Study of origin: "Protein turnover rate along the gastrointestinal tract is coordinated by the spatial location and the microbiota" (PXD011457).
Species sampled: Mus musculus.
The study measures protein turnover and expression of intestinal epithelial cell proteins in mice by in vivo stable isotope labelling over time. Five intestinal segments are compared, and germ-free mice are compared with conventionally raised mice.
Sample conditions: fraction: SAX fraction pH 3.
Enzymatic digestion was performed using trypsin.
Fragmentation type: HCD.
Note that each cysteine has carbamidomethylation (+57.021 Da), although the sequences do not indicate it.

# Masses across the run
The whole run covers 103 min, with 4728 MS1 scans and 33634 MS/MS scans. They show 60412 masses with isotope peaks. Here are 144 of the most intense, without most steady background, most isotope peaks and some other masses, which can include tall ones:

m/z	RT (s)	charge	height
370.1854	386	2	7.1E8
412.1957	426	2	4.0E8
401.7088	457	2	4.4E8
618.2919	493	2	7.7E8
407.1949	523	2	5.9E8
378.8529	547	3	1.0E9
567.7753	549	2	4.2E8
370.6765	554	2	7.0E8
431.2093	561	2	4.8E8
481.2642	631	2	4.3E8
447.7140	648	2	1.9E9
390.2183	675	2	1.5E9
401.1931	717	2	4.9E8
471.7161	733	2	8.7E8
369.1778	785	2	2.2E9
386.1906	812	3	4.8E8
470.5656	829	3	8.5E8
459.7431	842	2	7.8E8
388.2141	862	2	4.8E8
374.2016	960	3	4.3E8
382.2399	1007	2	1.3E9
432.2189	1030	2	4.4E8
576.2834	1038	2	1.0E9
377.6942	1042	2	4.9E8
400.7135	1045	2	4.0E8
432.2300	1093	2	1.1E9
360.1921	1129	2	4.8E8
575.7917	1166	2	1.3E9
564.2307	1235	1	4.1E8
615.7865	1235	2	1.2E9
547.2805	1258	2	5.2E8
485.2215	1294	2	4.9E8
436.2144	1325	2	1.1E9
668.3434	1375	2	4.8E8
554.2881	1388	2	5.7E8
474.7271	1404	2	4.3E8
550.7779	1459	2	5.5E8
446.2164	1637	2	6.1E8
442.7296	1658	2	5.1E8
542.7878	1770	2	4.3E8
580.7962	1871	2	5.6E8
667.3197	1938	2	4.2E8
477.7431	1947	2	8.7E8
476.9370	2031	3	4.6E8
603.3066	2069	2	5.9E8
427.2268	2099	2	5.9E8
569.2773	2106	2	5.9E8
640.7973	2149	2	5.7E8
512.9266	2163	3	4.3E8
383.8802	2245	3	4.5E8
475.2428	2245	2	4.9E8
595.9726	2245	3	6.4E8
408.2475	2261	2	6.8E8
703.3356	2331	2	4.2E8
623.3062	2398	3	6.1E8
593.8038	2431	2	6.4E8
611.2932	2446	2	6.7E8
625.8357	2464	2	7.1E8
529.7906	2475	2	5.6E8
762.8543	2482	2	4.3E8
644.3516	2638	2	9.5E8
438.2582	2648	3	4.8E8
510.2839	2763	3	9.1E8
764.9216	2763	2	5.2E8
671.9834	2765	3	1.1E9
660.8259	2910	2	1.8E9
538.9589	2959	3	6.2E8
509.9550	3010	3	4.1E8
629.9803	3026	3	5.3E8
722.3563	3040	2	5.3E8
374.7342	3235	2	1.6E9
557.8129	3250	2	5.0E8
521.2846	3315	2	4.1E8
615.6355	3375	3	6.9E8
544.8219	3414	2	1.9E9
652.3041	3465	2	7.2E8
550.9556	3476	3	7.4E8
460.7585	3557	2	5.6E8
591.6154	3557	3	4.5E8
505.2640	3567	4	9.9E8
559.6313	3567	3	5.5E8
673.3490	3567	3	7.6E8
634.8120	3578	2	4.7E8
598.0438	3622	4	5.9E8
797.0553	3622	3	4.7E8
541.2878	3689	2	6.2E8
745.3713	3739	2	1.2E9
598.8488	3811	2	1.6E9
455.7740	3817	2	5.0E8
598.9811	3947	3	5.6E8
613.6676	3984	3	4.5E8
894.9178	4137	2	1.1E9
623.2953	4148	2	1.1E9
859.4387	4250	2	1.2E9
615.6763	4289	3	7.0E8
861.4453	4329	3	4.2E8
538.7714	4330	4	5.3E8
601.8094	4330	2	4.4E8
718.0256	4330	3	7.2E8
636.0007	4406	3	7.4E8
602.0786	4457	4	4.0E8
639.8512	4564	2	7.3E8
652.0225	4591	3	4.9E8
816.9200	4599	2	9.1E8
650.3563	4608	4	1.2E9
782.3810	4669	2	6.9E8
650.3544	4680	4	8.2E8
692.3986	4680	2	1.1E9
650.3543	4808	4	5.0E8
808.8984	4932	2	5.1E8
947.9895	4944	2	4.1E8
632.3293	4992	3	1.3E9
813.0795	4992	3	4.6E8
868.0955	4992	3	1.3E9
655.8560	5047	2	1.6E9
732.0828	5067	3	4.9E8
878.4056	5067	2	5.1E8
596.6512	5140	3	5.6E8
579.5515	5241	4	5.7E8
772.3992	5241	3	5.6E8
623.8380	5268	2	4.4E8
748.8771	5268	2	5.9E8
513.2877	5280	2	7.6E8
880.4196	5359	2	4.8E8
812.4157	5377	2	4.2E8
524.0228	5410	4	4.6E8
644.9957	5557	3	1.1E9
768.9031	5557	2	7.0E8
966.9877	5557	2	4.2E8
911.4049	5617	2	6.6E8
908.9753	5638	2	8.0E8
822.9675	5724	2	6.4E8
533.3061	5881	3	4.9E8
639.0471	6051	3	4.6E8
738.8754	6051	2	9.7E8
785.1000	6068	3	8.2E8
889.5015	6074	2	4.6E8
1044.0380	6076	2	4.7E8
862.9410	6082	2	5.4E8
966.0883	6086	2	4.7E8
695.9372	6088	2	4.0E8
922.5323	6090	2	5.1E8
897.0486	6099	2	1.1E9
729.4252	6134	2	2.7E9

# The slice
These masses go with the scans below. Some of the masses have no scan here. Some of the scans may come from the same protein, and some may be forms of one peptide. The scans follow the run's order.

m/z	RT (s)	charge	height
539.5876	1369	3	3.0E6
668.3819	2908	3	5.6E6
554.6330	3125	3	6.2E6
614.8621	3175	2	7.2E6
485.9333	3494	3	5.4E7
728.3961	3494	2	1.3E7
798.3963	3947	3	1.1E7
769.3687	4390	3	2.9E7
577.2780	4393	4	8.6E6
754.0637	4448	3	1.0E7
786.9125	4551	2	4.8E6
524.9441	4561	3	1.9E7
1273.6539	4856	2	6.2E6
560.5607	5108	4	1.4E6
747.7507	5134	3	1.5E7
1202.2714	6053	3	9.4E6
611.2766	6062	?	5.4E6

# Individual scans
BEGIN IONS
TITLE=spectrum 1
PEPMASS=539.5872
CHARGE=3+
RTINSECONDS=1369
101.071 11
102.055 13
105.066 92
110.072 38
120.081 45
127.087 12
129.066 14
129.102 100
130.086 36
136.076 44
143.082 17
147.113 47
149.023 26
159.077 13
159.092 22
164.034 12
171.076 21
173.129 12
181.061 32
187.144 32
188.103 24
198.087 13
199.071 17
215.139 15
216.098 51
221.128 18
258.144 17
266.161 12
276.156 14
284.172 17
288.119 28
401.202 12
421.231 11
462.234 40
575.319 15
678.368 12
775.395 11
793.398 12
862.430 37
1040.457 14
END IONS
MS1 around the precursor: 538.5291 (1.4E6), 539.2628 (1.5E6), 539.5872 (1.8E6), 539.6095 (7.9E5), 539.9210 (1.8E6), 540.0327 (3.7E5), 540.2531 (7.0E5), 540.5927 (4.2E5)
Match: NTFTLSCDGSLHHK (prob. 99%)
Source protein: Apolipoprotein B-100 (Apob, E9Q414)
Assignments: {"imm(H)": 110.072, "imm(F)": 120.081, "y1-H2O": 129.102, "y1-NH3": 130.086, "y1": 147.113, "a2": 188.103, "b2-H2O": 198.087, "b2-NH3": 199.071, "b2": 216.098, "int(GSL)": 258.144, "y2-H2O": 266.161, "y2": 284.172, "y3": 421.231, "y6": 678.368, "y7": 793.398, "y9": 1040.457}

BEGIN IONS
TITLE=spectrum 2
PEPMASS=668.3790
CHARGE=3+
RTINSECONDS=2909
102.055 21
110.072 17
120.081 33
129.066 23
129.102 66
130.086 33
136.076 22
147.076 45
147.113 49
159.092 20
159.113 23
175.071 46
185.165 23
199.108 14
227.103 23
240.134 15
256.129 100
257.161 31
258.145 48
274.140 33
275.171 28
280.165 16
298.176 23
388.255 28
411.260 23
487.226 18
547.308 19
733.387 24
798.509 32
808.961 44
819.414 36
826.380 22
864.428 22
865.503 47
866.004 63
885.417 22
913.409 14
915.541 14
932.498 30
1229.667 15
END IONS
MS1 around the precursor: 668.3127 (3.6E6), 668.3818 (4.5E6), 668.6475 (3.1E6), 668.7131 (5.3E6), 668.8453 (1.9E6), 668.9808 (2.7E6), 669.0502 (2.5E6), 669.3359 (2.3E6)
Match: SSVLSCVRSTKPSLLIQK (prob. 90%)
Source protein: Apolipoprotein B-100 (Apob, E9Q414)
Assignments: {"y1-H2O": 129.102, "y1-NH3": 130.086, "a2": 147.076, "y1": 147.113, "b2": 175.071, "b3-H2O": 256.129, "y2-H2O": 257.161, "y2-NH3": 258.145, "b3": 274.140, "y2": 275.171, "int(PSL-H2O)": 280.165, "int(PSL)": 298.176, "y3": 388.255, "int(PSLL)": 411.260, "y7": 798.509, "y14++": 808.961, "y15++": 865.503, "y15++ M+1": 866.004}
Apparently also in the isolation window: DNTRPGANSPEMWSEAIK, 3+, precursor 668.32. Ions: b4 487.226, y5 547.308, y6 733.387, b8 826.380, y7 864.428, b9 913.409

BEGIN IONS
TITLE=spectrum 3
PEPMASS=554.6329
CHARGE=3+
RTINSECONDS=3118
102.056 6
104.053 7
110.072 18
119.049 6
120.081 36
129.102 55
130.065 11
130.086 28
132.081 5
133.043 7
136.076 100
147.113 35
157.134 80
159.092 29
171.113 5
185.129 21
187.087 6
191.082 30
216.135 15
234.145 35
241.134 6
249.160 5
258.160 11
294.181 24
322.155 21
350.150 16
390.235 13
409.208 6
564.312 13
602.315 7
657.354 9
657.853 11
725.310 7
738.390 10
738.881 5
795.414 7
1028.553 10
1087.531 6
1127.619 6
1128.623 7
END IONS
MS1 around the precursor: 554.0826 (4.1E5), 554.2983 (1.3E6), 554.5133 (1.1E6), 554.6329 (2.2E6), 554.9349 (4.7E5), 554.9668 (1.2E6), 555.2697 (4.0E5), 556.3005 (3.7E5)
Match: ALYWVNGRVPDGVSK with an M+1 precursor (prob. 99%)
Source protein: Apolipoprotein B-100 (Apob, E9Q414)
Assignments: {"y1-H2O": 129.102, "y1-NH3": 130.086, "imm(Y)": 136.076, "y1": 147.113, "a2": 157.134, "imm(W)": 159.092, "b2": 185.129, "y2-H2O": 216.135, "y2": 234.145, "int(YW-CO)": 322.155, "int(YW)": 350.150, "y4": 390.235, "y11++": 564.312, "y6": 602.315, "y12++": 657.354, "y12++ M+1": 657.853, "y13++": 738.881, "y10": 1028.553, "y11": 1127.619, "y11 M+1": 1128.623}

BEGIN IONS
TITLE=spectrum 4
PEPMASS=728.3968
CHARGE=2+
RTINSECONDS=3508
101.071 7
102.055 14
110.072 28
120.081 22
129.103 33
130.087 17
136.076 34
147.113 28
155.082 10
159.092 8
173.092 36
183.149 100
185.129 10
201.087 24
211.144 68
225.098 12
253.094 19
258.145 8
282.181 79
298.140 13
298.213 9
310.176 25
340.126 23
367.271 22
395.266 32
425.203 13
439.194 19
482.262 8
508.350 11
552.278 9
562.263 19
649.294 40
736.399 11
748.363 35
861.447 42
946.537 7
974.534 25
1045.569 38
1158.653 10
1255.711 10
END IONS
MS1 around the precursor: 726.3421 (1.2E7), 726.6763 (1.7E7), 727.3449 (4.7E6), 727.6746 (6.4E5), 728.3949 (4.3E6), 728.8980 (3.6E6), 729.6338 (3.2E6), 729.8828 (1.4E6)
Match: AEPLALIVSHDYK (prob. 99%)
Source protein: Apolipoprotein B-100 (Apob, E9Q414)
Assignments: {"imm(E)": 102.055, "imm(H)": 110.072, "y1-H2O": 129.103, "y1-NH3": 130.087, "imm(Y)": 136.076, "y1": 147.113, "a2": 173.092, "int(PL-CO)": 183.149, "int(LA)": 185.129, "b2": 201.087, "int(PL)": 211.144, "int(SH)": 225.098, "int(HD)": 253.094, "int(PLA)": 282.181, "b3": 298.140, "int(LAL)": 298.213, "y2": 310.176, "int(SHD)": 340.126, "int(PLAL)": 395.266, "y3": 425.203, "int(VSHD)": 439.194, "b5": 482.262, "int(PLALI)": 508.350, "y4": 562.263, "y5": 649.294, "y6": 748.363, "y7": 861.447, "y8": 974.534, "y9": 1045.569, "y10": 1158.653, "y11": 1255.711}

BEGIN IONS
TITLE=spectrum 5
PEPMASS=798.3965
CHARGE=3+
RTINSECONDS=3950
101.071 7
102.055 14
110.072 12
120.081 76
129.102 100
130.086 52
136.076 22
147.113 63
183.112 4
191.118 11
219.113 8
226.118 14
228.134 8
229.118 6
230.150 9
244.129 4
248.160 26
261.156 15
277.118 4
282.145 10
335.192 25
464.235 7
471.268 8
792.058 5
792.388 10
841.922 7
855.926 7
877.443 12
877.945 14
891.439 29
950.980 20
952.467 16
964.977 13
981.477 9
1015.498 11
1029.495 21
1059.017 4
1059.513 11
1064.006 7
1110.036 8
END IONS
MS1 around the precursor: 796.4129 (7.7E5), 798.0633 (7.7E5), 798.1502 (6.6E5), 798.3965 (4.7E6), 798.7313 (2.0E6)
Match: INSRFFSEGTNRMGLAFESTK with an M+1 precursor (prob. 90%)
Source protein: Apolipoprotein B-100 (Apob, E9Q414)
Assignments: {"imm(E)": 102.055, "imm(F)": 120.081, "y1-H2O": 129.102, "y1-NH3": 130.086, "y1": 147.113, "int(AF-CO)": 191.118, "int(AF)": 219.113, "b2": 228.134, "y2-H2O": 230.150, "y2": 248.160, "int(FE)": 277.118, "y3": 335.192, "y4": 464.235, "b4": 471.268, "precursor-H2O+++": 792.058, "precursor-NH3+++": 792.388, "b15++": 855.926, "b16++": 891.439, "b17++": 964.977, "b8": 981.477, "b18++": 1029.495, "b19-H2O++": 1064.006}

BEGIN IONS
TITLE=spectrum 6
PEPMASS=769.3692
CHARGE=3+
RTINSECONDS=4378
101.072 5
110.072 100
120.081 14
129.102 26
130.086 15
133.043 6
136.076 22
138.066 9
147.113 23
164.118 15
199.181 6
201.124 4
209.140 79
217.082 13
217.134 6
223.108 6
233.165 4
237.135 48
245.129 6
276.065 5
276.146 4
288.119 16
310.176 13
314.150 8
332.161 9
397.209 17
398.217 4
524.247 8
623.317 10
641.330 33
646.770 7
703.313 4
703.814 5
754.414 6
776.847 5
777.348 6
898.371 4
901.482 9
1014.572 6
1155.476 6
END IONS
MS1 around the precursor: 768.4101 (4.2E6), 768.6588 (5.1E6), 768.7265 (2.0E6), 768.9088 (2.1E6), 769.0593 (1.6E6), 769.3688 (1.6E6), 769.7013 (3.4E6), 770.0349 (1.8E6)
Match: HVSEAVCDEQHLFLPFSYK (prob. 99%)
Source protein: Apolipoprotein B-100 (Apob, E9Q414)
Assignments: {"imm(Q)": 101.072, "imm(H)": 110.072, "imm(F)": 120.081, "y1-H2O": 129.102, "y1-NH3": 130.086, "imm(C(cam))": 133.043, "imm(Y)": 136.076, "y1": 147.113, "a2": 209.140, "int(SE)": 217.082, "int(PF-CO)": 217.134, "b2": 237.135, "int(PF)": 245.129, "int(CD)": 276.065, "int(SEA)": 288.119, "y2": 310.176, "int(PFS-H2O)": 314.150, "int(PFS)": 332.161, "y3": 397.209, "int(HLF)": 398.217, "b5": 524.247, "b6": 623.317, "y5": 641.330, "b11++": 646.770, "b12++": 703.313, "b12++ M+1": 703.814, "y6": 754.414, "b13++": 776.847, "b13++ M+1": 777.348, "b8": 898.371, "y7": 901.482, "y8": 1014.572, "b10": 1155.476}

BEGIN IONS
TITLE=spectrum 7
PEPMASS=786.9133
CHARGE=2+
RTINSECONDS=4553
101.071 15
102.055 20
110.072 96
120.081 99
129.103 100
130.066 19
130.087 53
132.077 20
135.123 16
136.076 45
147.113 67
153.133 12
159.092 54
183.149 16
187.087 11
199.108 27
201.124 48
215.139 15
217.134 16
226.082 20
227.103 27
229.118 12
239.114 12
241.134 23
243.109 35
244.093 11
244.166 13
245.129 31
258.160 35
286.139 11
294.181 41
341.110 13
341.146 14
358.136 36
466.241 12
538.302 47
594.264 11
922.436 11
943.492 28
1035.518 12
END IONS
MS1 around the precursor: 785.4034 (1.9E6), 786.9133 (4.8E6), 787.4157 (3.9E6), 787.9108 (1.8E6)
Match: NQDVHTINLPFFK (prob. 99%)
Source protein: Apolipoprotein B-100 (Apob, E9Q414)
Assignments: {"imm(Q)": 101.071, "imm(H)": 110.072, "imm(F)": 120.081, "y1-H2O": 129.103, "y1-NH3": 130.087, "y1": 147.113, "int(TI)": 215.139, "int(PF-CO)": 217.134, "b2-NH3": 226.082, "int(HT)": 239.114, "b2": 243.109, "int(QD)": 244.093, "int(PF)": 245.129, "y2": 294.181, "b3-NH3": 341.110, "b3": 358.136, "int(HTIN)": 466.241, "y4": 538.302, "b5": 594.264, "b8": 922.436, "b9": 1035.518}

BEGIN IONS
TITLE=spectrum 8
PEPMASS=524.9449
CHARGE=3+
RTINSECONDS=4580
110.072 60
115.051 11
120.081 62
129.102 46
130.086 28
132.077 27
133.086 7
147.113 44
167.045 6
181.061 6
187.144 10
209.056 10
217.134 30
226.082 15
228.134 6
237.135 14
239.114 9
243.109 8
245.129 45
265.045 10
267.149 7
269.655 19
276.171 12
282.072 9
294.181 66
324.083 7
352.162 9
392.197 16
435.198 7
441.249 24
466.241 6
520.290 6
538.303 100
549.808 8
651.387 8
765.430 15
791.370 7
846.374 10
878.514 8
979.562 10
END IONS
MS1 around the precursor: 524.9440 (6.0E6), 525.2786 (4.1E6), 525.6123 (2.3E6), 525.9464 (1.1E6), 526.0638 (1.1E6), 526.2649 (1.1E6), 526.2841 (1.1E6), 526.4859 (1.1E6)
The same neutral mass as scan 7, at another charge and at about the same time. Shared peaks include that scan's b2, y1, y2 and y4.
Match: NQDVHTINLPFFK (prob. 99%)
Source protein: Apolipoprotein B-100 (Apob, E9Q414)
Assignments: {"imm(H)": 110.072, "imm(F)": 120.081, "y1-H2O": 129.102, "y1-NH3": 130.086, "y1": 147.113, "int(PF-CO)": 217.134, "b2-NH3": 226.082, "int(IN)": 228.134, "int(VH)": 237.135, "int(HT)": 239.114, "b2": 243.109, "int(PF)": 245.129, "y4++": 269.655, "y2-H2O": 276.171, "y2": 294.181, "int(DVH)": 352.162, "int(PFF)": 392.197, "y3": 441.249, "int(HTIN)": 466.241, "y4-H2O": 520.290, "y4": 538.303, "y9-H2O++": 549.808, "y5": 651.387, "y6": 765.430, "b7-NH3": 791.370, "y7": 878.514, "y8": 979.562}

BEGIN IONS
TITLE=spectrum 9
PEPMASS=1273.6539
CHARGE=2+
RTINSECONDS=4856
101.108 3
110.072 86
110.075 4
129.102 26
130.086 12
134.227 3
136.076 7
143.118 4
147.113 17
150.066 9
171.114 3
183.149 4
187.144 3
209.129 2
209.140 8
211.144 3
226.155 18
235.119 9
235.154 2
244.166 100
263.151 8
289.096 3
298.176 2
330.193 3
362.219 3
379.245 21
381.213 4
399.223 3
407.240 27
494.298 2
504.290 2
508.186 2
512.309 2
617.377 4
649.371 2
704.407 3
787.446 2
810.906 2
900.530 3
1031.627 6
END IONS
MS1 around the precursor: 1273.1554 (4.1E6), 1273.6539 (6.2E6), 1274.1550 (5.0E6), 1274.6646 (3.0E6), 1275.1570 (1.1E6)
Match: GLVHPLSTLISSSQTCQYTLDPK with an M+1 precursor (prob. 90%)
Source protein: Apolipoprotein B-100 (Apob, E9Q414)
Assignments: {"imm(K)": 101.108, "imm(H)": 110.072, "y1-H2O": 129.102, "y1-NH3": 130.086, "imm(Y)": 136.076, "a2": 143.118, "y1": 147.113, "b2": 171.114, "int(PL-CO)": 183.149, "int(PL)": 211.144, "y2-H2O": 226.155, "int(HP)": 235.119, "y2": 244.166, "int(CQ)": 289.096, "int(PLS)": 298.176, "a4": 379.245, "int(PLST)": 399.223, "b4": 407.240, "b5": 504.290, "int(PLSTL)": 512.309, "b6": 617.377, "b7": 704.407, "b8-H2O": 787.446, "b9-H2O": 900.530, "b10": 1031.627}

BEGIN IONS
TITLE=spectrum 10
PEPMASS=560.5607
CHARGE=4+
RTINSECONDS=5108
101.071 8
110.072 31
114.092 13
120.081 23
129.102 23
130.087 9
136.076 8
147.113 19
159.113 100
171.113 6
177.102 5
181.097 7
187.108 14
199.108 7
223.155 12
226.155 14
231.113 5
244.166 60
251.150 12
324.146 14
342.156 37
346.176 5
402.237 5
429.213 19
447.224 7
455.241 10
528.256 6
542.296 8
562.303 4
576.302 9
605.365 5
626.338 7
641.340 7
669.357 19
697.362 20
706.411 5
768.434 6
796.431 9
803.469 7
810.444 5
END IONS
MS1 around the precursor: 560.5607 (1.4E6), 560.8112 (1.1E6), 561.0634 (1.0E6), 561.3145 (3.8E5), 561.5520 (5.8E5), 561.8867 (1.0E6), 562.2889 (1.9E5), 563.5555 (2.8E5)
Match: SVGFHLPSREVQVPTFTIPK (prob. 90%)
Source protein: Apolipoprotein B-100 (Apob, E9Q414)
Assignments: {"imm(Q)": 101.071, "imm(H)": 110.072, "imm(F)": 120.081, "y1-H2O": 129.102, "y1-NH3": 130.087, "y1": 147.113, "a2": 159.113, "int(PT-CO)": 171.113, "int(PT-H2O)": 181.097, "b2": 187.108, "int(PT)": 199.108, "int(HL-CO)": 223.155, "y2-H2O": 226.155, "y2": 244.166, "int(HL)": 251.150, "int(GFH)": 342.156, "int(PTF)": 346.176, "y7++": 402.237, "int(PTFT)": 447.224, "int(GFHL)": 455.241, "b5": 528.256, "y5": 605.365, "b6": 641.340, "b12++": 669.357, "int(PSREVQ)": 697.362, "y6": 706.411, "y7": 803.469}

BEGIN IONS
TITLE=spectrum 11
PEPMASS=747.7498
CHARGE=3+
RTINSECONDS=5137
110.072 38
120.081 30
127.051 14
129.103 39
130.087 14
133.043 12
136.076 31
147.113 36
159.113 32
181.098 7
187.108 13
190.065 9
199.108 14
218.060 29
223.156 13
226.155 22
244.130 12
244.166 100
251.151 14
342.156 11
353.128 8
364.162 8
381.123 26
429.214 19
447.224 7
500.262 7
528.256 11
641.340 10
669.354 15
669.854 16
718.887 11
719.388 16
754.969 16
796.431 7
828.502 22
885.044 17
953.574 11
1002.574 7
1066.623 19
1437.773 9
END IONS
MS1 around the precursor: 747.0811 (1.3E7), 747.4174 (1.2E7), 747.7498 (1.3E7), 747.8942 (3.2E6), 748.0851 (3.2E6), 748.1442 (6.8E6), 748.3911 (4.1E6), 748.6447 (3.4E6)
Match: SVGFHLPSREVQVPTFTIPK with an M+2 precursor (prob. 90%)
Source protein: Apolipoprotein B-100 (Apob, E9Q414)
Assignments: {"imm(H)": 110.072, "imm(F)": 120.081, "y1-H2O": 129.103, "y1-NH3": 130.087, "y1": 147.113, "a2": 159.113, "int(PT-H2O)": 181.098, "b2": 187.108, "int(PT)": 199.108, "int(HL-CO)": 223.156, "y2-H2O": 226.155, "b3": 244.130, "y2": 244.166, "int(HL)": 251.151, "int(GFH)": 342.156, "int(PTFT)": 447.224, "a5": 500.262, "b5": 528.256, "b6": 641.340, "b12++": 669.354, "b12++ M+1": 669.854, "b13++": 718.887, "b13++ M+1": 719.388}

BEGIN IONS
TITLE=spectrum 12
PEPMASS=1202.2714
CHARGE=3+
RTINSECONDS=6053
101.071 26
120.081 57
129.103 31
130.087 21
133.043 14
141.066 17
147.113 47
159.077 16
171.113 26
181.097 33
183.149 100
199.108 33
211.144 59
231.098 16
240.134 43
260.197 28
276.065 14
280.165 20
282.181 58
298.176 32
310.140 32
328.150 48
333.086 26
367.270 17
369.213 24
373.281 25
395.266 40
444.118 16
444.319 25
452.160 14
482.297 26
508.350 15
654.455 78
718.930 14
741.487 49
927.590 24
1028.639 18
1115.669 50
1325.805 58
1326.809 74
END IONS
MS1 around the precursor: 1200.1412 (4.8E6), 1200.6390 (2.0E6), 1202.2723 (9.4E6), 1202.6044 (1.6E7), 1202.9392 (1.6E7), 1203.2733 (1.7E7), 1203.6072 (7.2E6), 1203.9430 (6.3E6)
Match: GTVPTEMSTERNLQQCDGFQPISTSVSPLALIK (prob. 90%)
Source protein: Apolipoprotein B-100 (Apob, E9Q414)
Assignments: {"imm(Q)": 101.071, "imm(F)": 120.081, "y1-H2O": 129.103, "y1-NH3": 130.087, "imm(C(cam))": 133.043, "b2-H2O": 141.066, "y1": 147.113, "b2": 159.077, "int(PT-CO)": 171.113, "int(PT-H2O)": 181.097, "int(PI-CO)": 183.149, "int(PT)": 199.108, "int(PI)": 211.144, "int(TE)": 231.098, "b3-H2O": 240.134, "y2": 260.197, "int(CD)": 276.065, "int(TVP-H2O)": 280.165, "int(PLA)": 282.181, "int(TVP)": 298.176, "int(PTE-H2O)": 310.140, "int(PTE)": 328.150, "int(CDG)": 333.086, "int(SPLA)": 369.213, "y3": 373.281, "int(PLAL)": 395.266, "y4": 444.319, "int(PLALI)": 508.350, "y6": 654.455, "y14-NH3++": 718.930, "y7": 741.487, "y9": 927.590, "y10": 1028.639, "y11": 1115.669, "y13": 1325.805, "y13 M+1": 1326.809}

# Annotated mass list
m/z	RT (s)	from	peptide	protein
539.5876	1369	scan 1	NTFTLSCDGSLHHK	Apob
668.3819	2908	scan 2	SSVLSCVRSTKPSLLIQK	Apob
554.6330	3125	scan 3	ALYWVNGRVPDGVSK with an M+1 precursor	Apob
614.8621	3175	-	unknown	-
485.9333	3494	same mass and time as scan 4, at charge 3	AEPLALIVSHDYK	Apob
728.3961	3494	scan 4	AEPLALIVSHDYK	Apob
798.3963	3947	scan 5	INSRFFSEGTNRMGLAFESTK with an M+1 precursor	Apob
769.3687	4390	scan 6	HVSEAVCDEQHLFLPFSYK	Apob
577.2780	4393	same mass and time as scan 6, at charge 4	HVSEAVCDEQHLFLPFSYK	Apob
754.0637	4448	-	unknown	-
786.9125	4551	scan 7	NQDVHTINLPFFK	Apob
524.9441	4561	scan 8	NQDVHTINLPFFK	Apob
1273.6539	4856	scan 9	GLVHPLSTLISSSQTCQYTLDPK with an M+1 precursor	Apob
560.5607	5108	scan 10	SVGFHLPSREVQVPTFTIPK	Apob
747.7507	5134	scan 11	SVGFHLPSREVQVPTFTIPK with an M+2 precursor	Apob
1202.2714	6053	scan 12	GTVPTEMSTERNLQQCDGFQPISTSVSPLALIK	Apob
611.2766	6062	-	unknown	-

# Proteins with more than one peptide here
- Scans 1, 2, 3, 4, 5, 6, 7, 8, 9, 10, 11 and 12: 10 peptides of Apolipoprotein B-100 (Apob, E9Q414). These scans cover residues 197-252, 255-273, 294-314, 508-525, 718-732, 1325-1344, 1416-1429, 1936-1948 and 2062-2074 of its 4505 residues.